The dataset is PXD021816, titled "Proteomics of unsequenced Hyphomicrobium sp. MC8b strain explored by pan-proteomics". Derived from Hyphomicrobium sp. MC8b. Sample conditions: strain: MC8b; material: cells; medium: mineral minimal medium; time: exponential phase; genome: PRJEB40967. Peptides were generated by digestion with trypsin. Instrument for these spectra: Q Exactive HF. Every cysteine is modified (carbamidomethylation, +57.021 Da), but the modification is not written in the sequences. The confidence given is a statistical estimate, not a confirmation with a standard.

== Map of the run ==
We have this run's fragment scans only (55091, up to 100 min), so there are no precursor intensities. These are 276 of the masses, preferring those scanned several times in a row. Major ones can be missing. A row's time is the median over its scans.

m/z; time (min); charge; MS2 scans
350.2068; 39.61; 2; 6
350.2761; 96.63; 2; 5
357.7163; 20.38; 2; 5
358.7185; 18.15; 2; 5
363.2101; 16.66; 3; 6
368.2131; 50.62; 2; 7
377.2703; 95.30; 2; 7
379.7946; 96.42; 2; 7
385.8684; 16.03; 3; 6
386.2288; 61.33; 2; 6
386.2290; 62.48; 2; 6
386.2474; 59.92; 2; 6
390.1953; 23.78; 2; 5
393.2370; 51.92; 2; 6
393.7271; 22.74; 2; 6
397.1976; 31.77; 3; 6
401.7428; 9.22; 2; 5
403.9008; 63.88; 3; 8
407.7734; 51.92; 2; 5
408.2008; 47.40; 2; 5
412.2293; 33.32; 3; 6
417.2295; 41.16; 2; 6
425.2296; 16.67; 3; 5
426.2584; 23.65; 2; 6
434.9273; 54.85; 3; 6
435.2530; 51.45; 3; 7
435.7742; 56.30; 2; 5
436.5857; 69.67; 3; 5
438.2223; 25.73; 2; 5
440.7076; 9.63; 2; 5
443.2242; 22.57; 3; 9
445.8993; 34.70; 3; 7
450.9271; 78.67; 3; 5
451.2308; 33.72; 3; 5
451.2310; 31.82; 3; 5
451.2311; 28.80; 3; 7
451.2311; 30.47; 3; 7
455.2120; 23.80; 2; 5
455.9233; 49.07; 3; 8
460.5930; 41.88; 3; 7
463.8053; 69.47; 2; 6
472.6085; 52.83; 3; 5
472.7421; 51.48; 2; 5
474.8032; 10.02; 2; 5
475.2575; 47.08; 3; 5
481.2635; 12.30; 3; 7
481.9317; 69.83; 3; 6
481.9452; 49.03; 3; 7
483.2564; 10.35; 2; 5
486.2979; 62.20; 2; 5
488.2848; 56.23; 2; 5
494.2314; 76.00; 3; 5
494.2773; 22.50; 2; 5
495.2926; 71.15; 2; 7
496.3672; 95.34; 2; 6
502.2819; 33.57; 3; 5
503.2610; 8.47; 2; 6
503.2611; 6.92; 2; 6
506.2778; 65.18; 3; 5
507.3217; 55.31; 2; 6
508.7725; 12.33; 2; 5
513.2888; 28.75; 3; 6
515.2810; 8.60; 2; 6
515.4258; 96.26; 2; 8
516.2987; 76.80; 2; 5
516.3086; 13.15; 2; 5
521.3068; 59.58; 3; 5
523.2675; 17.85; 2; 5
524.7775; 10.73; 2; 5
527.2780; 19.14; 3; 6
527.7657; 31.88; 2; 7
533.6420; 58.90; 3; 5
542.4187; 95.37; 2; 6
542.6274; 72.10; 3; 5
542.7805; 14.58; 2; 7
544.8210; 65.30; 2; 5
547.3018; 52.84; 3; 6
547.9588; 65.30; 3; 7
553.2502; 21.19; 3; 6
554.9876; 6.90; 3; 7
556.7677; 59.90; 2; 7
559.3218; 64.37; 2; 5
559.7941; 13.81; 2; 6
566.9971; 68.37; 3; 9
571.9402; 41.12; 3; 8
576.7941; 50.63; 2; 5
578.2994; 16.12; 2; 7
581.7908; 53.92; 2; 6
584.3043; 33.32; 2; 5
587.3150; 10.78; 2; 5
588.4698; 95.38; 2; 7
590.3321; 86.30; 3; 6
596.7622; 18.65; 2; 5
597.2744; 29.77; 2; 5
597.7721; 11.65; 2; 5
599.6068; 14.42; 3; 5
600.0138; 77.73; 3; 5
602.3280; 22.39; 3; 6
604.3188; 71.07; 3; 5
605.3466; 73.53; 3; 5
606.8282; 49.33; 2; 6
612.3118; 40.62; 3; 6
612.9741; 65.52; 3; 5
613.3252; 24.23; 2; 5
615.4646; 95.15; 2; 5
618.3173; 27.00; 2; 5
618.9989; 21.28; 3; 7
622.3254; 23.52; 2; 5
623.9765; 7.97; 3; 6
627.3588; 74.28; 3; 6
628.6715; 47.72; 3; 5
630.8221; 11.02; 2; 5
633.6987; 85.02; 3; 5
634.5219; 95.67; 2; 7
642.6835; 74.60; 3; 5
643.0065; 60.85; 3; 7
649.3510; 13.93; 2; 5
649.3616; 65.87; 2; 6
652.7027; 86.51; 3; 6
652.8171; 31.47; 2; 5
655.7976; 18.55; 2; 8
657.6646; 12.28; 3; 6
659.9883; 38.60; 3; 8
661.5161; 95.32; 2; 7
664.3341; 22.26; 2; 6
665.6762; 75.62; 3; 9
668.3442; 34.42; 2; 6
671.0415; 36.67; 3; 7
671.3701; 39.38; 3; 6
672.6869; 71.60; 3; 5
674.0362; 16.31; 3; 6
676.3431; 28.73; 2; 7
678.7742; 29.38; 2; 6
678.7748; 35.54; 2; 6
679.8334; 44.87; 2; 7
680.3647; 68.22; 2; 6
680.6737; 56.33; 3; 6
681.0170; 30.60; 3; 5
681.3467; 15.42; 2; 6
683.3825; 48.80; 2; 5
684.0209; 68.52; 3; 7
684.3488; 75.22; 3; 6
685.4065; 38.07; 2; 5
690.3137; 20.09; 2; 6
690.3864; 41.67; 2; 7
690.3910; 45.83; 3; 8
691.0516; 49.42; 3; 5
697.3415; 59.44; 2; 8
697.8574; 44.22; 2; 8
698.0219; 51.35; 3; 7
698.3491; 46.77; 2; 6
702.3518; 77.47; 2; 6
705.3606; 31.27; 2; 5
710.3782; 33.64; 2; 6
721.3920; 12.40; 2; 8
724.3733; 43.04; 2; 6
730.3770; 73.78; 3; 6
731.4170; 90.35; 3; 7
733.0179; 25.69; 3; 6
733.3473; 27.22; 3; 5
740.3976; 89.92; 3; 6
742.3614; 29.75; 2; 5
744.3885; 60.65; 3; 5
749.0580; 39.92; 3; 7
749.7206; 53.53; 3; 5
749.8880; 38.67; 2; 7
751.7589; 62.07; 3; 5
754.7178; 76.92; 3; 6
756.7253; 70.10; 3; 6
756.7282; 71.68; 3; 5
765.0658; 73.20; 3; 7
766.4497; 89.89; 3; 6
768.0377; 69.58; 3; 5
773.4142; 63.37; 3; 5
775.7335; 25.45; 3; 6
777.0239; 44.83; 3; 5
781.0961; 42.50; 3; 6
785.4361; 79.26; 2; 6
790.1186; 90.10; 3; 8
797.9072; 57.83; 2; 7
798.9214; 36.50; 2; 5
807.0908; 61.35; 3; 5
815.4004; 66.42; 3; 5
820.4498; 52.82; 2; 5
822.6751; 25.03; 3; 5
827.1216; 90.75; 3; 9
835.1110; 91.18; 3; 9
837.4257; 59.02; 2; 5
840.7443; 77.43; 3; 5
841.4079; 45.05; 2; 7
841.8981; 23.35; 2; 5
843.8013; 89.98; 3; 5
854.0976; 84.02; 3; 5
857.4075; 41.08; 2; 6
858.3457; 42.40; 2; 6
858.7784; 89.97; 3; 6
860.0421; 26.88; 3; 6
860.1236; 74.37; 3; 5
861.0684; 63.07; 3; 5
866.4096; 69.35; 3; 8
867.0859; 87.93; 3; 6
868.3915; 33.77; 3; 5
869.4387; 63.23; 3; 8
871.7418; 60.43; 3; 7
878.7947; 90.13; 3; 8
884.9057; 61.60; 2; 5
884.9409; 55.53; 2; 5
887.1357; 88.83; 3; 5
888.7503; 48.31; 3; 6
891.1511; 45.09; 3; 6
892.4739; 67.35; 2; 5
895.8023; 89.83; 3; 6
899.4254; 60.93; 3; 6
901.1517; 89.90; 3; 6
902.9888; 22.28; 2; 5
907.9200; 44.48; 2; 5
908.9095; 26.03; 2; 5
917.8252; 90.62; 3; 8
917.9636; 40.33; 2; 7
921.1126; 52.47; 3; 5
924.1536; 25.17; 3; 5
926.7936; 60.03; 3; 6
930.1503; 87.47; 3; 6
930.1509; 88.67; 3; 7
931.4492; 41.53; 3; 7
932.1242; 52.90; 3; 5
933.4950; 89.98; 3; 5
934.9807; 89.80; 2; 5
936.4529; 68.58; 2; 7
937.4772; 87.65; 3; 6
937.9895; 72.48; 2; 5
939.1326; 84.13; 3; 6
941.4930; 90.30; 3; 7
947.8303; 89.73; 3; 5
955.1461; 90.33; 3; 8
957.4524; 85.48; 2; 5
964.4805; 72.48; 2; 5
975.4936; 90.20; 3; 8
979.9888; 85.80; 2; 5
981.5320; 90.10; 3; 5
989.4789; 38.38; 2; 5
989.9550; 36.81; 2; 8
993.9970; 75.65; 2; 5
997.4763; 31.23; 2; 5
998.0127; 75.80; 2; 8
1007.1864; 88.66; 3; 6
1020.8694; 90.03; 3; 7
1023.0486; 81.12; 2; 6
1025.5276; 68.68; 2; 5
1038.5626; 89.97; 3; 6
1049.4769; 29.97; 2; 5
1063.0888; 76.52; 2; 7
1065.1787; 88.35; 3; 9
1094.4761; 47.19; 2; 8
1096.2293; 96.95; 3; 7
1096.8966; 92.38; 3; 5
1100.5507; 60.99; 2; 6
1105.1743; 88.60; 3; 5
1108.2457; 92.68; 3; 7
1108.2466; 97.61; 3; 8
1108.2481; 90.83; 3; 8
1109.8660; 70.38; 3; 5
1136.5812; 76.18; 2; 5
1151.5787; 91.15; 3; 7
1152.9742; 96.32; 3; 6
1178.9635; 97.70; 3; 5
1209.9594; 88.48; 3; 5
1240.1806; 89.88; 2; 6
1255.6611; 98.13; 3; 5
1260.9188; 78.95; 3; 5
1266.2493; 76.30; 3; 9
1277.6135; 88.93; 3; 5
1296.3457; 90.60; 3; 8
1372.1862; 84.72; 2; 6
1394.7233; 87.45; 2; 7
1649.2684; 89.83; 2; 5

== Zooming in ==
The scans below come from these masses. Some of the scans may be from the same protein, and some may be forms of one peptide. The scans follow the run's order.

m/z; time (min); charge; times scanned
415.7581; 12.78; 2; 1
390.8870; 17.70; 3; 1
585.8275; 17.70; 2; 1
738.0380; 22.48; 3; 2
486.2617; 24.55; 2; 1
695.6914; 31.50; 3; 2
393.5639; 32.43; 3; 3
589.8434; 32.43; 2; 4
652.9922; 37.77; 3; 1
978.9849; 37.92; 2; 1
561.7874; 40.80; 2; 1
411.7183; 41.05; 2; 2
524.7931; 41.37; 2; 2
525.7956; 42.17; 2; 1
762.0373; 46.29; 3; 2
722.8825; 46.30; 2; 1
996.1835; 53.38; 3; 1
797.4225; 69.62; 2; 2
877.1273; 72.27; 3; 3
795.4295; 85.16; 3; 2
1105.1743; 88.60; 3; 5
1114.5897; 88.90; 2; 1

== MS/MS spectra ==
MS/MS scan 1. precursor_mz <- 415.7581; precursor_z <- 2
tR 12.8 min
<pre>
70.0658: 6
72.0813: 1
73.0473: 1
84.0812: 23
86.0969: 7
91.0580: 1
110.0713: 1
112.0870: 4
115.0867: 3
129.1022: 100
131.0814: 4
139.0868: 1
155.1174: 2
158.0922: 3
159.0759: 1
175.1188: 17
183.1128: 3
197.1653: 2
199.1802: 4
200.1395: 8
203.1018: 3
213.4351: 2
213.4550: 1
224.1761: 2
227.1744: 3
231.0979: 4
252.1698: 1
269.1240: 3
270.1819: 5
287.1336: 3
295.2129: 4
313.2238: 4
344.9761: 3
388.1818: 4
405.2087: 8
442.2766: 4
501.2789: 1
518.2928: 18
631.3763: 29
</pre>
Ions assigned: Imm-K-NH3 (84.0812) | Imm-L/I (86.0969) | Imm-R-NH3 (112.0870) | y1-NH3 (158.0922) | y1 (175.1188) | b2-NH3 (183.1128) | b2 (200.1395) | y2-NH3 (287.1336) | b3-H2O (295.2129) | b3 (313.2238) | y3-NH3 (388.1818) | y3 (405.2087) | y4 (518.2928) | y5 (631.3763)
Best hit: AKLLTER, probability 75%

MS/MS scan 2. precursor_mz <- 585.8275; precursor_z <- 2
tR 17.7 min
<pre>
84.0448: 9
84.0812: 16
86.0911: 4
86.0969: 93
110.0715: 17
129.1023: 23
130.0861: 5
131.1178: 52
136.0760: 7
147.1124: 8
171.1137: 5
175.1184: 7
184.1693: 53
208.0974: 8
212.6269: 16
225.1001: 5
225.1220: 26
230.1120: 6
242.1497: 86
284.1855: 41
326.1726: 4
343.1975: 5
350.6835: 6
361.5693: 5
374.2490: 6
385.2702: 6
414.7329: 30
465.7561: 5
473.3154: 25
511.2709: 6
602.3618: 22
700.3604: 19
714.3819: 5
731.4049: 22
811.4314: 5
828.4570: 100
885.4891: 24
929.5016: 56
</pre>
Ions assigned: Imm-E-H2O (84.0448) | Imm-K-NH3 (84.0812) | Imm-L/I (86.0969) | y1-H2O (129.1023) | y1-NH3 (130.0861) | y1 (147.1124) | b2-NH3 (225.1220) | internal QT (230.1120) | b2 (242.1497) | b3-NH3 (326.1726) | b3 (343.1975) | y3 (374.2490) | y7^2 (414.7329) | y4 (473.3154) | y5 (602.3618) | y6-NH3 (714.3819) | y6 (731.4049) | y7-NH3 (811.4314) | y7 (828.4570) | y8 (929.5016)
Best hit: LQTPEEVRAK, probability 99%

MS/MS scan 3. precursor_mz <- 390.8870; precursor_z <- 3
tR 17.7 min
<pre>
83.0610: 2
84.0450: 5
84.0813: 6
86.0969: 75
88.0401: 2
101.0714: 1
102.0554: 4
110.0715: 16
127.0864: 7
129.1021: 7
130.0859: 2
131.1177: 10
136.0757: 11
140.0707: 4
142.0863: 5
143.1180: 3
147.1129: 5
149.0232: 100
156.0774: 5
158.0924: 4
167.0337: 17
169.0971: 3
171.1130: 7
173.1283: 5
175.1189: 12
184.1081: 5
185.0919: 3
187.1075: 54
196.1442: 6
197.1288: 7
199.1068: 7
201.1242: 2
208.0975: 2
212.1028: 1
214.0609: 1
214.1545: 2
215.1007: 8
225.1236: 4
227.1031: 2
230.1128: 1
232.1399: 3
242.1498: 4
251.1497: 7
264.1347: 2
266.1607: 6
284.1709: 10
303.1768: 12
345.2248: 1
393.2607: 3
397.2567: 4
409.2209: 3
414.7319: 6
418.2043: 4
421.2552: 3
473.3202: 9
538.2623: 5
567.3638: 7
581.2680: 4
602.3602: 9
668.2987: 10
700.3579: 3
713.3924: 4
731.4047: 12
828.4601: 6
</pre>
Same neutral mass as scan 2, at another charge and at about the same time. The peaks in common include that scan's b2, y1, y4, y5, y6, y7 and y7^2.
Ions assigned: Imm-E-H2O (84.0450) | Imm-K-NH3 (84.0813) | Imm-L/I (86.0969) | Imm-Q (101.0714) | Imm-E (102.0554) | y1-H2O (129.1021) | y1-NH3 (130.0859) | y1 (147.1129) | y2-NH3 (201.1242) | a2 (214.1545) | b2-NH3 (225.1236) | b2 (242.1498) | y7^2 (414.7319) | y4 (473.3202) | y5 (602.3602) | y6-H2O (713.3924) | y6 (731.4047) | y7 (828.4601)
Best hit: LQTPEEVRAK, probability 99%

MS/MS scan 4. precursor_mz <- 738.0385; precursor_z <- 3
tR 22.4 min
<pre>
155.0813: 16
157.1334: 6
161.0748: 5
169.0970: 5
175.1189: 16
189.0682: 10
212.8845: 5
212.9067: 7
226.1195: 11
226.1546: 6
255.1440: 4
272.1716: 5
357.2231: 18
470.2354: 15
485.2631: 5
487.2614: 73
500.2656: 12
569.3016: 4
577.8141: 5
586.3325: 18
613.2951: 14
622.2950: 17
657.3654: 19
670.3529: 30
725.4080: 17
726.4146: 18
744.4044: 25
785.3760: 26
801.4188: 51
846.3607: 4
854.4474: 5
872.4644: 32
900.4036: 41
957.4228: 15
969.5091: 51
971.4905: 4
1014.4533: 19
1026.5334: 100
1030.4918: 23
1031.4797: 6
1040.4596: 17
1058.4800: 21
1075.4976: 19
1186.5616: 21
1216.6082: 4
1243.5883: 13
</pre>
Ions assigned: internal GP (155.0813) | internal PA (169.0970) | y1 (175.1189) | internal GPA (226.1195) | y5-NH3 (470.2354) | y11^2 (485.2631) | y5 (487.2614) | y6-NH3 (569.3016) | y13^2 (577.8141) | y6 (586.3325) | b12-H2O^2 (613.2951) | b12^2 (622.2950) | y7 (657.3654) | y8 (744.4044) | y9 (801.4188) | y10-H2O (854.4474) | y10 (872.4644) | y11 (969.5091) | y12 (1026.5334) | b10-H2O (1040.4596) | b10 (1058.4800) | b11 (1186.5616) | b12 (1243.5883)
Best hit: IVRP[Oxidation]SDDDGSKGPAGSAVPSAGR, probability 35%

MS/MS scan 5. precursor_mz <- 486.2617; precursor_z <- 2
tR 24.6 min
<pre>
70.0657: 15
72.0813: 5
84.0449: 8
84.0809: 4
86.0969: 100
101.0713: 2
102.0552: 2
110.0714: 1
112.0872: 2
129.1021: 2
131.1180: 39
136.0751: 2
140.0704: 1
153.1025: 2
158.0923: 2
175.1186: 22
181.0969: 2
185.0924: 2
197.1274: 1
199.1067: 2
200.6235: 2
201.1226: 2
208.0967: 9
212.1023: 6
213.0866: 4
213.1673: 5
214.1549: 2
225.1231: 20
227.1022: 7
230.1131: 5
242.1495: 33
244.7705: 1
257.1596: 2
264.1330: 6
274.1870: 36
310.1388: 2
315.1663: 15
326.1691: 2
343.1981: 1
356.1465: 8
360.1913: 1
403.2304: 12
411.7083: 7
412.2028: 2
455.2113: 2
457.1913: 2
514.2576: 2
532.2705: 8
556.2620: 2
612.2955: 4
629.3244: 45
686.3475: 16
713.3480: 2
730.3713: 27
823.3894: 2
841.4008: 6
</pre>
Against scan 3, the neutral mass is about 199.13 Da lighter. Recurring here: that scan's b2. Shifted by that mass, divided by the ion's charge: that scan's y4 to 274.1870 (y2 here), y5 to 403.2304 (y3 here), y6 to 532.2705 (y4 here), y7 to 629.3244 (y5 here), y7^2 to 315.1663 (y5^2 here).
Ions assigned: Imm-P (70.0657) | Imm-V (72.0813) | Imm-E-H2O (84.0449) | Imm-L/I (86.0969) | Imm-Q (101.0713) | Imm-E (102.0552) | Imm-R-NH3 (112.0872) | y1-NH3 (158.0923) | y1 (175.1186) | internal TP-H2O (181.0969) | internal TP (199.1067) | internal QT-H2O (212.1023) | a2 (214.1549) | b2-NH3 (225.1231) | internal PE (227.1022) | internal QT (230.1131) | b2 (242.1495) | y2-NH3 (257.1596) | y2 (274.1870) | y5^2 (315.1663) | b3-NH3 (326.1691) | b3 (343.1981) | internal PEE (356.1465) | y3 (403.2304) | internal PEEV (455.2113) | internal TPEE (457.1913) | y4-H2O (514.2576) | y4 (532.2705) | y5-NH3 (612.2955) | y5 (629.3244) | y6-NH3 (713.3480) | y6 (730.3713) | y7-NH3 (841.4008)
Best hit: LQTPEEVR, probability 99%

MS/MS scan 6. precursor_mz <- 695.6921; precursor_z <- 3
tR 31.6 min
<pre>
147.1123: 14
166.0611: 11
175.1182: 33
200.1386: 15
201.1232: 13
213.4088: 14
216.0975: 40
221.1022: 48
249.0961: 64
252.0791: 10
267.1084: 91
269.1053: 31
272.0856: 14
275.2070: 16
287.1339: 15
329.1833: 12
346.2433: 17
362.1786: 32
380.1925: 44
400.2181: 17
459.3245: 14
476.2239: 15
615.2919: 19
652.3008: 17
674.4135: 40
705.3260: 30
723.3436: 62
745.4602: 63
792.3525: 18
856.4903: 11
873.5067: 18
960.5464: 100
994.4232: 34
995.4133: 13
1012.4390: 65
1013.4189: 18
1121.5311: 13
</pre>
Ions assigned: y1 (147.1123) | internal AK (200.1386) | internal IS (201.1232) | internal NT (216.0975) | b2-H2O (249.0961) | b2 (267.1084) | y2 (275.2070) | internal SQA (287.1339) | internal LNT (329.1833) | y3 (346.2433) | b7^2 (362.1786) | b3 (380.1925) | internal ISQA (400.2181) | y4 (459.3245) | b4-H2O (476.2239) | b6 (652.3008) | y6 (674.4135) | b7-H2O (705.3260) | b7 (723.3436) | y7 (745.4602) | b8-H2O (792.3525) | y8-NH3 (856.4903) | y8 (873.5067) | y9 (960.5464) | b10-H2O (994.4232) | b10-NH3 (995.4133) | b10 (1012.4390)
Best hit: EHLNTGASSDISQATNIAKK, probability 99%

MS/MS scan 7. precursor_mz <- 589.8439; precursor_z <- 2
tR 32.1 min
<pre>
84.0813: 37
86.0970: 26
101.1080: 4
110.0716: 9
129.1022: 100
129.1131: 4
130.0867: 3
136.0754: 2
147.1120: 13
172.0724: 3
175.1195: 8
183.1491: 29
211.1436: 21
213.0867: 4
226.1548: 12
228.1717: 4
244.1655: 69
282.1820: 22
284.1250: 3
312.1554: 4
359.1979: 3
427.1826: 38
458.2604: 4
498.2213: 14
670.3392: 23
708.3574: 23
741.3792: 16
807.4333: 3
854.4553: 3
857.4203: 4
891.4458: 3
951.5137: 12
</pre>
Ions assigned: Imm-K-NH3 (84.0813) | Imm-L/I (86.0970) | a1 (101.1080) | y1-H2O (129.1022) | y1-NH3 (130.0867) | y1 (147.1120) | b2-NH3 (211.1436) | y2-H2O (226.1548) | b2 (228.1717) | y2 (244.1655) | internal PLA (282.1820) | internal APD (284.1250) | internal PDV (312.1554) | y3 (359.1979) | internal PDVD (427.1826) | y4 (458.2604) | y6 (670.3392) | y7 (741.3792) | y8 (854.4553) | y9 (951.5137)
Best hit: KVPLAPDVDPK, probability 99%

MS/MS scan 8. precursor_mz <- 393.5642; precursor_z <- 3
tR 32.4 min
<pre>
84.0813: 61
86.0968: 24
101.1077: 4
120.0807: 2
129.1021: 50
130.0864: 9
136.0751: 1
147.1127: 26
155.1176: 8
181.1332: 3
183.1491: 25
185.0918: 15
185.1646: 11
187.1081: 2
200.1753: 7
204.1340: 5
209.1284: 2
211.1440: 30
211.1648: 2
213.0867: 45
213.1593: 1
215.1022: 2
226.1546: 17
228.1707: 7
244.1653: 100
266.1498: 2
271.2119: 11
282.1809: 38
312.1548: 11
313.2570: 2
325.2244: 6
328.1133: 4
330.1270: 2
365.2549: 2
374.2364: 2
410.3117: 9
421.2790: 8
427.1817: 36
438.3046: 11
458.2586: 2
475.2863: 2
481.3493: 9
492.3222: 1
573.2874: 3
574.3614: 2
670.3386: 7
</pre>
The same neutral mass as scan 7, at another charge and at about the same time. The peaks in common include scan 7's b2, y1, y2, y4 and y6.
Ions assigned: Imm-K-NH3 (84.0813) | Imm-L/I (86.0968) | a1 (101.1077) | y1-H2O (129.1021) | y1-NH3 (130.0864) | y1 (147.1127) | a2 (200.1753) | b2-NH3 (211.1440) | y2-H2O (226.1546) | b2 (228.1707) | y2 (244.1653) | internal PLA (282.1809) | internal PDV (312.1548) | b3 (325.2244) | internal DVD (330.1270) | a4 (410.3117) | b4-NH3 (421.2790) | internal PDVD (427.1817) | b4 (438.3046) | y4 (458.2586) | b5-NH3 (492.3222) | y5 (573.2874) | y6 (670.3386)
Best hit: KVPLAPDVDPK, probability 99%

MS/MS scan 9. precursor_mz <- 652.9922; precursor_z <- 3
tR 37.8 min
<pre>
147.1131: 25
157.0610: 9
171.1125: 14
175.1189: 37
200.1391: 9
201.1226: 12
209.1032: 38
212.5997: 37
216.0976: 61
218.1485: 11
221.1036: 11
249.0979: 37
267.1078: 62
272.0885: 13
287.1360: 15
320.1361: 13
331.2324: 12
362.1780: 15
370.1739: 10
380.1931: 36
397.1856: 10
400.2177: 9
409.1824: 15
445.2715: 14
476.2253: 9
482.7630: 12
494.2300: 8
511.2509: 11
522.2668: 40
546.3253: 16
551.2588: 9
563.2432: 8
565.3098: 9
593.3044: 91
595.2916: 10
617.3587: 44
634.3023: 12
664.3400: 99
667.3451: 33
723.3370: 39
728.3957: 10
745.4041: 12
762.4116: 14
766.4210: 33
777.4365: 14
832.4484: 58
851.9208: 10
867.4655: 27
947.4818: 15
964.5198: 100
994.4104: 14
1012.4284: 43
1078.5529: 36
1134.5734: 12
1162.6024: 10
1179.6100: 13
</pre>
Against scan 6, the neutral mass is about 128.10 Da lighter. Recurring here: scan 6's b2, b3, b7, b7^2, b10 and y1. Shifted by that mass: that scan's y3 to 218.1485 (y2 here), y4 to 331.2324 (y3 here), y6 to 546.3253 (y5 here), y7 to 617.3587 (y6 here), y9 to 832.4484 (y8 here).
Ions assigned: y1 (147.1131) | y2-H2O (200.1391) | y2-NH3 (201.1226) | internal GAS (216.0976) | y2 (218.1485) | b2-H2O (249.0979) | b2 (267.1078) | internal SQA (287.1360) | y3 (331.2324) | b7^2 (362.1780) | b3 (380.1931) | internal ISQA (400.2177) | y4 (445.2715) | b4-H2O (476.2253) | b4 (494.2300) | y10-NH3^2 (522.2668) | y5 (546.3253) | b5 (595.2916) | y6 (617.3587) | b6-H2O (634.3023) | b7 (723.3370) | y7-NH3 (728.3957) | y8 (832.4484) | b10-H2O (994.4104) | b10 (1012.4284)
Best hit: EHLNTGASSDISQATNIAK, probability 99%
Likely also present: HAEALAAITNPTVNSYKR/3 at m/z 652.68, with y1 (175.1189) | b2 (209.1032) | b4 (409.1824) | b6 (593.3044) | b7 (664.3400) | y5 (667.3451) | y6 (766.4210) | y7 (867.4655) | y8 (964.5198) | y9 (1078.5529) | y10 (1179.6100)

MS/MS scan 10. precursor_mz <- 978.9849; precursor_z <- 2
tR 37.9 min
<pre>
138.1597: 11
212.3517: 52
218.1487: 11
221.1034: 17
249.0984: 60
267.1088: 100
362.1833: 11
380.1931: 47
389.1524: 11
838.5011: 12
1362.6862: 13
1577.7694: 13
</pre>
The same neutral mass as scan 9, at another charge and at about the same time. Shared peaks include scan 9's b2, b3 and y2.
Ions assigned: y2 (218.1487) | b2-H2O (249.0984) | b2 (267.1088) | b3-H2O (362.1833) | b3 (380.1931) | y14 (1362.6862) | y16 (1577.7694)
Best hit: EHLNTGASSDISQATNIAK, probability 60%

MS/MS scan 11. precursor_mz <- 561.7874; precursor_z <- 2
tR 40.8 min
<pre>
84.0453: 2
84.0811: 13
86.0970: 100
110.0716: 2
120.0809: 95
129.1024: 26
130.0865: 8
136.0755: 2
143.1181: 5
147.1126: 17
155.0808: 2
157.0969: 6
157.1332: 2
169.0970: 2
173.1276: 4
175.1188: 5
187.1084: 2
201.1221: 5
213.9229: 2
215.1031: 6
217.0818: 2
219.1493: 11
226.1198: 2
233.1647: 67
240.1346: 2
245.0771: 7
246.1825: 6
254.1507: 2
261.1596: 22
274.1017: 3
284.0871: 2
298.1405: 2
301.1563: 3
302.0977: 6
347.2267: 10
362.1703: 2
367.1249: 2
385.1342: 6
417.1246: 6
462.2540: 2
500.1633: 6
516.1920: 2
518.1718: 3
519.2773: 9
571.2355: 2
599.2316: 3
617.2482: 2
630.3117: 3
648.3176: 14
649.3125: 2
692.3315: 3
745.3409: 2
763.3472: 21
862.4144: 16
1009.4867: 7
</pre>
Ions assigned: Imm-E-H2O (84.0453) | Imm-K-NH3 (84.0811) | Imm-L/I (86.0970) | Imm-F (120.0809) | y1-H2O (129.1024) | y1-NH3 (130.0865) | y1 (147.1126) | internal TV-CO (173.1276) | internal VD-CO (187.1084) | internal TV (201.1221) | internal VD (215.1031) | internal DT (217.0818) | a2 (233.1647) | internal DE (245.0771) | y2 (246.1825) | b2 (261.1596) | internal GDT (274.1017) | internal DEG-H2O (284.0871) | internal DEG (302.0977) | y3 (347.2267) | internal FVD (362.1703) | internal DEGD (417.1246) | y4 (462.2540) | y5 (519.2773) | y6-H2O (630.3117) | y6 (648.3176) | y7-H2O (745.3409) | y7 (763.3472) | y8 (862.4144) | y9 (1009.4867)
Best hit: IFVDEGDTVK, probability 99%

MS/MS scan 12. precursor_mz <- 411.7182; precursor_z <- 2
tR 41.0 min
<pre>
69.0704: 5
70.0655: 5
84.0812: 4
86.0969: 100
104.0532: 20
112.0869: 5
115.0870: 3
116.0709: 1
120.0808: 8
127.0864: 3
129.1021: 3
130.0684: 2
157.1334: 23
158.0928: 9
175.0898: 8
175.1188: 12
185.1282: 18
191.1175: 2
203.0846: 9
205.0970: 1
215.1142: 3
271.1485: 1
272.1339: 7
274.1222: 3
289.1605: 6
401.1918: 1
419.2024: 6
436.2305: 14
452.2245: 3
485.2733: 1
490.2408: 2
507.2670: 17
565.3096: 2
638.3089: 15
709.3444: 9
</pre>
Ions assigned: Imm-L/I (86.0969) | Imm-M (104.0532) | Imm-R-NH3 (112.0869) | Imm-F (120.0808) | a2 (157.1334) | y1-NH3 (158.0928) | internal AM-CO (175.0898) | y1 (175.1188) | b2 (185.1282) | internal AM (203.0846) | internal FG (205.0970) | y2-NH3 (215.1142) | y3-H2O (271.1485) | y3-NH3 (272.1339) | internal AMA (274.1222) | y3 (289.1605) | y4-NH3 (419.2024) | y4 (436.2305) | y5-NH3 (490.2408) | y5 (507.2670) | y6 (638.3089) | y7 (709.3444)
Best hit: IAMAFGGR, probability 99%

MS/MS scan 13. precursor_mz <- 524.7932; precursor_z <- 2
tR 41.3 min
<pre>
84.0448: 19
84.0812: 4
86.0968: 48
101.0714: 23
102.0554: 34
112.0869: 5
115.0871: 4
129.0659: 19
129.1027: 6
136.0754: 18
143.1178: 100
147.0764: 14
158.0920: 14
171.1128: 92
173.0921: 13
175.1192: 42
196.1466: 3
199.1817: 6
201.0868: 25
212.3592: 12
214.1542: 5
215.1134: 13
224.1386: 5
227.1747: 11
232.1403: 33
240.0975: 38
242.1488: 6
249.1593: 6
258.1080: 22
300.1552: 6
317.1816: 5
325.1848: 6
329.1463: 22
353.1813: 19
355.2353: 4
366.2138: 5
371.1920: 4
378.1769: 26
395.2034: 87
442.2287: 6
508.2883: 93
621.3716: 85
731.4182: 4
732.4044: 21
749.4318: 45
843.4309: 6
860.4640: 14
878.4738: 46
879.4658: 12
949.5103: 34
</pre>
Ions assigned: Imm-E-H2O (84.0448) | Imm-L/I (86.0968) | Imm-Q (101.0714) | Imm-E (102.0554) | Imm-R-NH3 (112.0869) | Imm-Y (136.0754) | a2 (143.1178) | y1-NH3 (158.0920) | b2 (171.1128) | internal AE-CO (173.0921) | y1 (175.1192) | internal II-CO (199.1817) | internal AE (201.0868) | internal QI-CO (214.1542) | y2-NH3 (215.1134) | internal II (227.1747) | y2 (232.1403) | internal EQ-H2O (240.0975) | internal QI (242.1488) | internal EQ (258.1080) | b3 (300.1552) | internal AEQ (329.1463) | internal EQI-H2O (353.1813) | internal QII (355.2353) | internal EQI (371.1920) | y3-NH3 (378.1769) | y3 (395.2034) | internal AEQI (442.2287) | y4 (508.2883) | y5 (621.3716) | y6-NH3 (732.4044) | y6 (749.4318) | y7-H2O (860.4640) | y7 (878.4738) | y8 (949.5103)
Best hit: VAEQIIYGR, probability 99%

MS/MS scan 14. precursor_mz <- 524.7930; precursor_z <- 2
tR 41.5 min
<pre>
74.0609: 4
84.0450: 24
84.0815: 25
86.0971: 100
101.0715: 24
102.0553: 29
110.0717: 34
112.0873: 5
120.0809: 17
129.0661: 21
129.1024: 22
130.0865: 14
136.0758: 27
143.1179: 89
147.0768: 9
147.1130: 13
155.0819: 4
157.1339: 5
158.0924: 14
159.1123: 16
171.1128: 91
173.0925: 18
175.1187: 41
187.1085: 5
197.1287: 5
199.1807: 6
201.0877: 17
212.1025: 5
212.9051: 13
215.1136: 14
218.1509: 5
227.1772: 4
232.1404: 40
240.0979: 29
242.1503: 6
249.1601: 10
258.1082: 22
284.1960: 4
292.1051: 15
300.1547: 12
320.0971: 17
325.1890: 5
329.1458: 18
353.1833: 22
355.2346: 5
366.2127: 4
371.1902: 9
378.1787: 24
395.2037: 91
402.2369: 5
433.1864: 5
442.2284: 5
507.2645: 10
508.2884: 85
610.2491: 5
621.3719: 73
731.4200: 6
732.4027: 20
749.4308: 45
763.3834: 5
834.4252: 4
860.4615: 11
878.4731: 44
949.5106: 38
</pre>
Same precursor as scan 13 and at about the same time. Shared peaks include scan 13's y1, y2, y3, y4, y5, y6, y7 and y8.
Ions assigned: Imm-E-H2O (84.0450) | Imm-L/I (86.0971) | Imm-Q (101.0715) | Imm-E (102.0553) | Imm-R-NH3 (112.0873) | Imm-Y (136.0758) | a2 (143.1179) | y1-NH3 (158.0924) | b2 (171.1128) | internal AE-CO (173.0925) | y1 (175.1187) | internal II-CO (199.1807) | internal AE (201.0877) | y2-NH3 (215.1136) | internal II (227.1772) | y2 (232.1404) | internal EQ-H2O (240.0979) | internal QI (242.1503) | internal EQ (258.1082) | b3 (300.1547) | internal AEQ (329.1458) | internal EQI-H2O (353.1833) | internal QII (355.2346) | internal EQI (371.1902) | y3-NH3 (378.1787) | y3 (395.2037) | internal AEQI (442.2284) | y4 (508.2884) | y5 (621.3719) | y6-NH3 (732.4027) | y6 (749.4308) | y7-H2O (860.4615) | y7 (878.4731) | y8 (949.5106)
Best hit: VAEQIIYGR, probability 99%

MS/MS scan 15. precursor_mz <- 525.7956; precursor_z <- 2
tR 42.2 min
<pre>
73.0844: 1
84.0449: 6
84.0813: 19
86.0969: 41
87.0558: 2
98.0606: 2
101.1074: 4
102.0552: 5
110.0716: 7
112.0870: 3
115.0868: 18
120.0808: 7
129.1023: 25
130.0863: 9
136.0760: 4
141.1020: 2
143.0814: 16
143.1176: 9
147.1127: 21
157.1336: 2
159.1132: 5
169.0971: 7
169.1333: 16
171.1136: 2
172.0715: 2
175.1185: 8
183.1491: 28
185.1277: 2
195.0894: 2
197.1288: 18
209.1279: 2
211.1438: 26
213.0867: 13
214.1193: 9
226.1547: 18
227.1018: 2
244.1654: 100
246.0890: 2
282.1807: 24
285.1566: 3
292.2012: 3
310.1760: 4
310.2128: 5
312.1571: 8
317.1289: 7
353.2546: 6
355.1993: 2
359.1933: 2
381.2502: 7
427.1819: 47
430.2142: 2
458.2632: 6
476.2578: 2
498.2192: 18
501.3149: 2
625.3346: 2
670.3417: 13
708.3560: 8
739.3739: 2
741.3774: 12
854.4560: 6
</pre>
Compared with scan 8, the neutral mass is about 128.09 Da lighter. The peaks in common include that scan's y1, y2, y4 and y6. Shifted by that mass: scan 8's b3 to 197.1288 (b2 here), b4 to 310.2128 (b3 here).
Ions assigned: Imm-K-NH3 (84.0813) | Imm-L/I (86.0969) | Imm-K (101.1074) | y1-H2O (129.1023) | y1-NH3 (130.0863) | internal AP-CO (141.1020) | y1 (147.1127) | internal LA-CO (157.1336) | internal AP (169.0971) | a2 (169.1333) | internal PL-CO (183.1491) | internal LA (185.1277) | b2 (197.1288) | internal PL (211.1438) | internal PD (213.0867) | y2-H2O (226.1547) | y2 (244.1654) | internal PLA (282.1807) | b3-H2O (292.2012) | b3 (310.2128) | internal PDV (312.1571) | a4 (353.2546) | y3 (359.1933) | b4 (381.2502) | internal PDVD (427.1819) | y4 (458.2632) | y9^2 (476.2578) | y6 (670.3417) | y7 (741.3774) | y8 (854.4560)
Best hit: VPLAPDVDPK, probability 99%

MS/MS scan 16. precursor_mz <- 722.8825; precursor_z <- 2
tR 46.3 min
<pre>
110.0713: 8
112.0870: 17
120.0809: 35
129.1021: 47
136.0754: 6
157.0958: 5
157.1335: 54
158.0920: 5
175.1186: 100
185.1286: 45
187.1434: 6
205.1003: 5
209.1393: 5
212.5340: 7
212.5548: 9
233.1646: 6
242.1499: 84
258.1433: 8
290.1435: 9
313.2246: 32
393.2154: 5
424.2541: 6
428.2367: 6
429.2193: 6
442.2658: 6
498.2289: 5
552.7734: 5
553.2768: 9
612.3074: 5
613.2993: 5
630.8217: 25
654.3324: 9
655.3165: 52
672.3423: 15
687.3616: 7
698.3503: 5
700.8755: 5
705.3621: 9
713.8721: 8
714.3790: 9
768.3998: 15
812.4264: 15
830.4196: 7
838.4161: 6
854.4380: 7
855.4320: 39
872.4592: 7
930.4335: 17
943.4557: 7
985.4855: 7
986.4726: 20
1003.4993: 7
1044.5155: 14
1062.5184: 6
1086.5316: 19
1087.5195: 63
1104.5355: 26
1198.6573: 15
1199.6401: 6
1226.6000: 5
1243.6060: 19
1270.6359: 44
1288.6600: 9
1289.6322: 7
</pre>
Ions assigned: Imm-R-NH3 (112.0870) | internal GV-CO (129.1021) | internal GV (157.0958) | a2 (157.1335) | y1-NH3 (158.0920) | y1 (175.1186) | b2 (185.1286) | b3 (242.1499) | internal GVT (258.1433) | y2 (290.1435) | y6^2 (393.2154) | b5-H2O (424.2541) | y3-H2O (428.2367) | y3-NH3 (429.2193) | b5 (442.2658) | internal PERD (498.2289) | y9^2 (552.7734) | y11^2 (630.8217) | y5-H2O (654.3324) | y5-NH3 (655.3165) | y5 (672.3423) | y12^2 (687.3616) | parent-H2O^2 (713.8721) | parent-H2O^2 iso1 (714.3790) | y6-NH3 (768.3998) | y7-H2O (854.4380) | y7-NH3 (855.4320) | y7 (872.4592) | y8-H2O (985.4855) | y8-NH3 (986.4726) | y8 (1003.4993) | y9-H2O (1086.5316) | y9-NH3 (1087.5195) | y9 (1104.5355) | y11-NH3 (1243.6060) | b12 (1270.6359)
Best hit: ALGVTMSLPERDR, probability 99%

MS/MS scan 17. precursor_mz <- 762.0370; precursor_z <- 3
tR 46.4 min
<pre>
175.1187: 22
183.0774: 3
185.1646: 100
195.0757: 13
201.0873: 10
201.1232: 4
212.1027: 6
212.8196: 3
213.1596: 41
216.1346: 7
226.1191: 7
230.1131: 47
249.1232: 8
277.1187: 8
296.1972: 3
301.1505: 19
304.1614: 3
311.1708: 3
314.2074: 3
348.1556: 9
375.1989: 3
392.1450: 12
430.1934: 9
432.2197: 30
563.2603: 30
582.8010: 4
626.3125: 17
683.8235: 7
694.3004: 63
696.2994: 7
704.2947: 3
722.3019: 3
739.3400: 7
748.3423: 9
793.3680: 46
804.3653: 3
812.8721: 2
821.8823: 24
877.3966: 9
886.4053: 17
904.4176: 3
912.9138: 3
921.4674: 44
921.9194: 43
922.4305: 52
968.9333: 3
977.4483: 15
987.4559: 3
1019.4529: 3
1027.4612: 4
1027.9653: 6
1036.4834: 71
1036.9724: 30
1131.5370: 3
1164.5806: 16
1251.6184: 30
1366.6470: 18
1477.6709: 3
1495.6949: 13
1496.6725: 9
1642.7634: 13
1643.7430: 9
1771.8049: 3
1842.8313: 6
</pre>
Ions assigned: y1 (175.1187) | internal AE-H2O (183.0774) | a2 (185.1646) | internal AE (201.0873) | internal VT (201.1232) | internal TQ-H2O (212.1027) | b2 (213.1596) | internal SK (216.1346) | internal TQ (230.1131) | internal EF-CO (249.1232) | internal EF (277.1187) | b3-H2O (296.1972) | internal TQA (301.1505) | y2 (304.1614) | b3 (314.2074) | internal AEF (348.1556) | y3 (375.1989) | internal FED (392.1450) | internal TQAE (430.1934) | y4 (432.2197) | y5 (563.2603) | y10^2 (582.8010) | y11^2 (626.3125) | y12^2 (683.8235) | y6 (694.3004) | y13-H2O^2 (739.3400) | y13^2 (748.3423) | y7 (793.3680) | y14-H2O^2 (812.8721) | y14^2 (821.8823) | y15-H2O^2 (877.3966) | y15^2 (886.4053) | y16-H2O^2 (912.9138) | y8 (921.4674) | y16^2 (921.9194) | y17-NH3^2 (977.4483) | y9-NH3 (1019.4529) | y18-H2O^2 (1027.4612) | y18-NH3^2 (1027.9653) | y9 (1036.4834) | y10 (1164.5806) | y11 (1251.6184) | y12 (1366.6470) | y13-H2O (1477.6709) | y13 (1495.6949) | y14 (1642.7634) | y15 (1771.8049) | y16 (1842.8313)
Best hit: LVTQAEFEDSKDKVMMGAER, probability 99%

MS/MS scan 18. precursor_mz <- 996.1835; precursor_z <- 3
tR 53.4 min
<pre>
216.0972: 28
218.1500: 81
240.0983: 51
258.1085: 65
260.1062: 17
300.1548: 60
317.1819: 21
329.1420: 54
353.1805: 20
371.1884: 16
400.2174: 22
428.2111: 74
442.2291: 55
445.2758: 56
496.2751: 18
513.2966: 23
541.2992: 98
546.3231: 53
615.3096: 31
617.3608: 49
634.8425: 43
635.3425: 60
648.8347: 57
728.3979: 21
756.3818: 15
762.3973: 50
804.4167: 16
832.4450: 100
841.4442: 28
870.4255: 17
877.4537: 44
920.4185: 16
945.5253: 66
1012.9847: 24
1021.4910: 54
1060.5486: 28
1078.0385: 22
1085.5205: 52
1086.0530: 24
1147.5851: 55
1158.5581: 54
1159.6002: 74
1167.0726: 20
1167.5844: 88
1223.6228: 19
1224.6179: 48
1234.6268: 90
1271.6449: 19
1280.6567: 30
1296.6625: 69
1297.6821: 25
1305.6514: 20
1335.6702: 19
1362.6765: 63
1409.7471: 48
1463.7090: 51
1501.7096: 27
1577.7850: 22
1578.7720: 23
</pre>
Against scan 9, this peptide measures about 1029.57 Da heavier. Shared peaks include scan 9's y2, y4, y5, y6 and y8. Shifted by that mass: scan 9's b2 to 1296.6625 (b11 here), b3 to 1409.7471 (b12 here).
Ions assigned: internal NT (216.0972) | y2 (218.1500) | internal EQ-H2O (240.0983) | internal EQ (258.1085) | b3 (300.1548) | internal AEQ (329.1420) | internal EQI-H2O (353.1805) | internal EQI (371.1884) | a4 (400.2174) | b4 (428.2111) | internal AEQI (442.2291) | y4 (445.2758) | b5 (541.2992) | y5 (546.3231) | y6 (617.3608) | b11^2 (648.8347) | y7-NH3 (728.3979) | b13^2 (762.3973) | b14-NH3^2 (804.4167) | y8 (832.4450) | b15^2 (841.4442) | y9 (945.5253) | b19-NH3^2 (1012.9847) | b19^2 (1021.4910) | y10 (1060.5486) | b20^2 (1078.0385) | y11 (1147.5851) | y22-NH3^2 (1158.5581) | b10 (1159.6002) | y22^2 (1167.0726) | y23^2 (1223.6228) | y12 (1234.6268) | b24^2 (1271.6449) | b11 (1296.6625) | y13 (1305.6514) | y25-NH3^2 (1335.6702) | y14 (1362.6765) | b12 (1409.7471) | y15 (1463.7090) | y16 (1577.7850)
Best hit: VAEQIIYGREHLNTGASSDISQATNIAK, probability 99%

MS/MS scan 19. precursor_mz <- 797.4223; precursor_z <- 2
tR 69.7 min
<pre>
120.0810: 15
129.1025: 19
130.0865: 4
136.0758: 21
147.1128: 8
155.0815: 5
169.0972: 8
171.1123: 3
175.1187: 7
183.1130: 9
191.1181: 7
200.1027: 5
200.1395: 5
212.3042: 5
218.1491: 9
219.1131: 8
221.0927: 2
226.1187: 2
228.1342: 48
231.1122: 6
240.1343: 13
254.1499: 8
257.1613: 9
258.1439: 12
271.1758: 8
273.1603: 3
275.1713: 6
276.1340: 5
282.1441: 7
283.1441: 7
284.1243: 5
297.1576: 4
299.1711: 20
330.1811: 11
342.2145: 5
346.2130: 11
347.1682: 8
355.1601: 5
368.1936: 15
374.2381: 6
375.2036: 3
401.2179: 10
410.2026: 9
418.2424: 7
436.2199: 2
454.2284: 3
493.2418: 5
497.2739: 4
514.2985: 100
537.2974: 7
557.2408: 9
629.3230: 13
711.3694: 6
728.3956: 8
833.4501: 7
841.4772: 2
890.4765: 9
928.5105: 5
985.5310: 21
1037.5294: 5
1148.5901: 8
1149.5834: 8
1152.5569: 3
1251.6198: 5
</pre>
Ions assigned: Imm-F (120.0810) | y1-H2O (129.1025) | y1-NH3 (130.0865) | Imm-Y (136.0758) | y1 (147.1128) | internal PA (169.0972) | internal VA (171.1123) | internal AF-CO (191.1181) | internal AQ (200.1027) | a3 (200.1395) | internal AF (219.1131) | internal YG (221.0927) | b3 (228.1342) | internal PAA (240.1343) | y2-H2O (257.1613) | y2-NH3 (258.1439) | a4 (271.1758) | y2 (275.1713) | internal DPA (284.1243) | b4 (299.1711) | internal DPAA (355.1601) | internal PAAQ (368.1936) | internal GVAF (375.2036) | y5-NH3 (497.2739) | y5 (514.2985) | y6 (629.3230) | y7-NH3 (711.3694) | y7 (728.3956) | y8 (841.4772) | y9 (928.5105) | y10 (985.5310) | y11 (1148.5901) | y11 iso1 (1149.5834)
Best hit: AGVAFYGSLVDPAAQK, probability 90%

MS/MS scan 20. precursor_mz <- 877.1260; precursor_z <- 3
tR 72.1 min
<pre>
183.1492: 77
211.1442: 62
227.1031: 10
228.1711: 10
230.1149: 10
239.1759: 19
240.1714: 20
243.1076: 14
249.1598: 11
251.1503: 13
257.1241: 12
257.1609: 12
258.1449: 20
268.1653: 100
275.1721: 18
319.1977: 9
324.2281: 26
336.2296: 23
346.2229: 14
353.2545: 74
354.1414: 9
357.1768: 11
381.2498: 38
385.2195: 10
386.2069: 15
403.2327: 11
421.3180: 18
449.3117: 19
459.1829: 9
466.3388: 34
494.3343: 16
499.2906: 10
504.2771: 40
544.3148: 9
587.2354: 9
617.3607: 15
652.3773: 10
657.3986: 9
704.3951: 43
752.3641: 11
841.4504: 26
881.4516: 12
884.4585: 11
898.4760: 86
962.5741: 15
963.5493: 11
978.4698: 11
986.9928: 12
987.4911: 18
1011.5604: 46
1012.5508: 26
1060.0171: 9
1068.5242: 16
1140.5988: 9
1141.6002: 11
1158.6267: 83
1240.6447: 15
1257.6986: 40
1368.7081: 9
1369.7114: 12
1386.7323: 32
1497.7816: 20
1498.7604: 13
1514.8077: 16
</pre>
Ions assigned: internal PL-CO (183.1492) | internal PL (211.1442) | internal TQ (230.1149) | a3 (240.1714) | internal NQ (243.1076) | internal QQ (257.1241) | y2-H2O (257.1609) | y2-NH3 (258.1449) | b3 (268.1653) | y2 (275.1721) | internal PLL (324.2281) | a4 (353.2545) | internal QEV (357.1768) | b4 (381.2498) | y3-H2O (385.2195) | y3-NH3 (386.2069) | y3 (403.2327) | internal SENQ (459.1829) | a5 (466.3388) | b5 (494.3343) | y4 (504.2771) | y5 (617.3607) | b6 (657.3986) | y6 (704.3951) | y7 (841.4504) | y8-NH3 (881.4516) | y8 (898.4760) | y17-NH3^2 (978.4698) | y17^2 (986.9928) | y17^2 iso1 (987.4911) | y9 (1011.5604) | y18-NH3^2 (1060.0171) | y18^2 (1068.5242) | y10-NH3 (1141.6002) | y10 (1158.6267) | y11 (1257.6986) | y12-NH3 (1369.7114) | y12 (1386.7323) | y13-NH3 (1497.7816) | y13 (1514.8077)
Best hit: LGPLLYSENQQEVFLGHSITQQK, probability 98%

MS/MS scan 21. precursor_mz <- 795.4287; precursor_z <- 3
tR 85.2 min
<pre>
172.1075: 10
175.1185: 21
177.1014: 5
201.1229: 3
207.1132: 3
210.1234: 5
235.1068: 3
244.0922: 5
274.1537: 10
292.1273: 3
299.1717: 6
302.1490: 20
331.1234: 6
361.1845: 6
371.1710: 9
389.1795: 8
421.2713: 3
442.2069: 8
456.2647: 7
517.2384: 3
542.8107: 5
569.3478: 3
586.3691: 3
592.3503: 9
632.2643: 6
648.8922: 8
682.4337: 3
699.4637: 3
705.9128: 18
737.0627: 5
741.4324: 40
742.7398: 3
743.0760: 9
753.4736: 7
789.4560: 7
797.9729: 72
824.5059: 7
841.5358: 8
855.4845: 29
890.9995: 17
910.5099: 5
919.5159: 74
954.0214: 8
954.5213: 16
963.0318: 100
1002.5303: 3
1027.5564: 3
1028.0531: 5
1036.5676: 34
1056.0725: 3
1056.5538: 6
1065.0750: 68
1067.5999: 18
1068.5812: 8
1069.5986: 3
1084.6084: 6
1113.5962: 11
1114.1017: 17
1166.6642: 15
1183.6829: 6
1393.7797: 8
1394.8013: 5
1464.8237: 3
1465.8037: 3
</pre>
Ions assigned: y1 (175.1185) | internal FS-CO (207.1132) | internal FS (235.1068) | internal NE (244.0922) | internal GFS (292.1273) | internal LAN (299.1717) | internal PGF (302.1490) | internal SGAD (331.1234) | internal PGFS (389.1795) | y8^2 (421.2713) | b5-H2O (442.2069) | y4-NH3 (456.2647) | internal PGFSGA (517.2384) | y10^2 (542.8107) | y5-NH3 (569.3478) | y5 (586.3691) | y11^2 (592.3503) | y12^2 (648.8922) | y6-NH3 (682.4337) | y6 (699.4637) | y13^2 (705.9128) | y14^2 (741.4324) | y22^3 (742.7398) | y7-NH3 (753.4736) | y15-NH3^2 (789.4560) | y15^2 (797.9729) | y8-NH3 (824.5059) | y8 (841.5358) | y16^2 (855.4845) | y17^2 (890.9995) | y18-H2O^2 (910.5099) | y18^2 (919.5159) | y19-H2O^2 (954.0214) | y19-NH3^2 (954.5213) | y19^2 (963.0318) | y20-H2O^2 (1027.5564) | y20-NH3^2 (1028.0531) | y20^2 (1036.5676) | y21-H2O^2 (1056.0725) | y21-NH3^2 (1056.5538) | y21^2 (1065.0750) | y10-NH3 (1067.5999) | y10 (1084.6084) | y22^2 (1113.5962) | y22^2 iso1 (1114.1017) | y11-NH3 (1166.6642) | y11 (1183.6829) | y13-NH3 (1393.7797) | y14-NH3 (1464.8237)
Best hit: GTPGFSGADLANLVNEAALLAARR, probability 99%

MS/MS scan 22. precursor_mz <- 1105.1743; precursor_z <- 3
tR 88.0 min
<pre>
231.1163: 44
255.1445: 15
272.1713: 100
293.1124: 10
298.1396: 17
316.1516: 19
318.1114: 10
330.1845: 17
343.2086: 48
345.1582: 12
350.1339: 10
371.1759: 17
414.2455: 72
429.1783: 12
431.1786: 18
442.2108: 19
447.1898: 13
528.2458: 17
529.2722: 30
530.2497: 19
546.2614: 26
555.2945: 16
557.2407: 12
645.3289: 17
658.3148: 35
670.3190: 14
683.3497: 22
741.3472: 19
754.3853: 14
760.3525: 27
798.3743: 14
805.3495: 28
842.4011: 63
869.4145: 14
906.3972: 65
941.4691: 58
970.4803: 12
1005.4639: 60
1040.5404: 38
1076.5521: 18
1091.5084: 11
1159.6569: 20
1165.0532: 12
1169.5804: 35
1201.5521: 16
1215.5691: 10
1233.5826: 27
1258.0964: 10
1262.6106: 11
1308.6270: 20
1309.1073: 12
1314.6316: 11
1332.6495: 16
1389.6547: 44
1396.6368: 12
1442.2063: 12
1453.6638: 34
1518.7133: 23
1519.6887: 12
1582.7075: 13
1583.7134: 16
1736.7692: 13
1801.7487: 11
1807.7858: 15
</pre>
Ions assigned: b2 (231.1163) | y2-NH3 (255.1445) | y2 (272.1713) | internal YE (293.1124) | internal VSE-H2O (298.1396) | internal VSE (316.1516) | internal MEG (318.1114) | b3 (330.1845) | y3 (343.2086) | internal ICA (345.1582) | internal EGY (350.1339) | internal PIC (371.1759) | y4 (414.2455) | internal PICA (442.2108) | internal MVSE (447.1898) | b5-H2O (528.2458) | y5 (529.2722) | b5 (546.2614) | internal PICAL (555.2945) | y6 (658.3148) | y7-CH4SO (741.3472) | y7 (805.3495) | y8-CH4SO (842.4011) | y8 (906.3972) | y9-CH4SO (941.4691) | y9 (1005.4639) | y10-CH4SO (1040.5404) | y11-CH4SO (1169.5804) | b11 (1215.5691) | y11 (1233.5826) | y12-CH4SO (1332.6495) | y13-CH4SO (1389.6547) | y12 (1396.6368) | y13 (1453.6638) | y14-CH4SO (1518.7133) | y14 (1582.7075) | y14 iso1 (1583.7134)
Best hit: VMVSEIDPICALQ[Deamidated]AAMEGYEVVTM[Oxidation]EDAAPR as its M+1 isotope, probability 60%; else VMVSEIDPICALQAAMEGYEVVTM[Oxidation]EDAAPR as its M+2 isotope, probability 30%
Either deamidation, or the instrument picked a heavier isotope.

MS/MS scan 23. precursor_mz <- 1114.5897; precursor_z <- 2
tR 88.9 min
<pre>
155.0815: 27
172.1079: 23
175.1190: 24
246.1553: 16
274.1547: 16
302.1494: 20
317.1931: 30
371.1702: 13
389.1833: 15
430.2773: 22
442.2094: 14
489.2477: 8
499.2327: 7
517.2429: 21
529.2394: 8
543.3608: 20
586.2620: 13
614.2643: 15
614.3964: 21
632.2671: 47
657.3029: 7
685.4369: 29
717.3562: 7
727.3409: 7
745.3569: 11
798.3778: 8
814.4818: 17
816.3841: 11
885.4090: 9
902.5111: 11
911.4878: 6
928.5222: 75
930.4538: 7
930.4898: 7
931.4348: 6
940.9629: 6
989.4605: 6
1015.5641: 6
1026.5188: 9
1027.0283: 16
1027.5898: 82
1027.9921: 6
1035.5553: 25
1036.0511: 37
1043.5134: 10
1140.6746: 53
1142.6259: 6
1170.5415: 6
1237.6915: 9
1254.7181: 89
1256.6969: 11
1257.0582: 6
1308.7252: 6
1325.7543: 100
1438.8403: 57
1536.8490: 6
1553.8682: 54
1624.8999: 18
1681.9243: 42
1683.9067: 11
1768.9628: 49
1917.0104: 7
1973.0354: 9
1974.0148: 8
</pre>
Against scan 21, the neutral mass is about 156.10 Da lighter. The peaks in common include that scan's y1. Moved by the same mass: that scan's y5 to 430.2773 (y4 here), y6 to 543.3608 (y5 here), y8 to 685.4369 (y7 here), y10 to 928.5222 (y9 here), y11 to 1027.5898 (y10 here).
Ions assigned: internal PG (155.0815) | y1 (175.1190) | y2 (246.1553) | internal PGF (302.1494) | y3 (317.1931) | internal PGFS (389.1833) | y4 (430.2773) | b5-H2O (442.2094) | internal PGFSGA (517.2429) | b6-H2O (529.2394) | y5 (543.3608) | b7-H2O (586.2620) | y6 (614.3964) | b8-H2O (657.3029) | y7 (685.4369) | y8 (814.4818) | b10-H2O (885.4090) | y9-NH3 (911.4878) | y9 (928.5222) | y10 (1027.5898) | y21^2 (1035.5553) | y21^2 iso1 (1036.0511) | y11 (1140.6746) | y12-NH3 (1237.6915) | y12 (1254.7181) | y13-NH3 (1308.7252) | y13 (1325.7543) | y14 (1438.8403) | y15-NH3 (1536.8490) | y15 (1553.8682) | y16 (1624.8999) | y17 (1681.9243) | y18 (1768.9628) | y20 (1973.0354)
Best hit: GTPGFSGADLANLVNEAALLAAR, probability 99%

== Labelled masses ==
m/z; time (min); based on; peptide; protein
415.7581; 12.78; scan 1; AKLLTER (uncertain); ftsH, if the peptide is right
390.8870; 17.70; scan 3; LQTPEEVRAK; Uncharacterized protein (A0A1I7NTC2)
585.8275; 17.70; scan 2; LQTPEEVRAK; Uncharacterized protein (A0A1I7NTC2)
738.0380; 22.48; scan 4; IVRP[Oxidation]SDDDGSKGPAGSAVPSAGR (only a guess); ftsH, if the peptide is right
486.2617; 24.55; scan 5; LQTPEEVR; Uncharacterized protein (A0A1I7NTC2)
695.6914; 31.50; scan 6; EHLNTGASSDISQATNIAKK; ftsH
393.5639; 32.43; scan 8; KVPLAPDVDPK; ftsH
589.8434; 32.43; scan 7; KVPLAPDVDPK; ftsH
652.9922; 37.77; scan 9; EHLNTGASSDISQATNIAK; ftsH
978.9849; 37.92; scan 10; EHLNTGASSDISQATNIAK (uncertain); ftsH, if the peptide is right
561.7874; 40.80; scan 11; IFVDEGDTVK; -
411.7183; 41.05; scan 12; IAMAFGGR; ftsH
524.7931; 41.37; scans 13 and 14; VAEQIIYGR; ftsH
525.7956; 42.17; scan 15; VPLAPDVDPK; ftsH
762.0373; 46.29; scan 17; LVTQAEFEDSKDKVMMGAER; ftsH
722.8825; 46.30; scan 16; ALGVTMSLPERDR; ftsH
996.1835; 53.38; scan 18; VAEQIIYGREHLNTGASSDISQATNIAK; ftsH
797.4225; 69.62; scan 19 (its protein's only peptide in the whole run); AGVAFYGSLVDPAAQK; Carboxymethylenebutenolidase (A0A1I7NKM3) (rests on one peptide)
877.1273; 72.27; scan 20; LGPLLYSENQQEVFLGHSITQQK; ftsH
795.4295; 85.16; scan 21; GTPGFSGADLANLVNEAALLAARR; ftsH
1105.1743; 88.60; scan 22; VMVSEIDPICALQ[Deamidated]AAMEGYEVVTM[Oxidation]EDAAPR as its M+1 isotope (uncertain); -
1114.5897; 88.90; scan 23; GTPGFSGADLANLVNEAALLAAR; ftsH

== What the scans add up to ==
- Scans 2, 3 and 5: 2 peptides of Uncharacterized protein (SAMN04488557_3409, A0A1I7NTC2, Hyphomicrobium facile). These scans cover residues 67-76 of its 90 residues.
- Scans 6, 7, 8, 9, 12, 13, 14, 15, 16, 17, 18, 20, 21 and 23: 12 peptides of ATP-dependent zinc metalloprotease FtsH (ftsH, A0A1I7MZQ3, Hyphomicrobium facile). These scans cover residues 345-355, 360-383, 387-406, 450-462, 474-510 and 521-543 of its 650 residues. Scans 1, 4 and 10 may belong here too.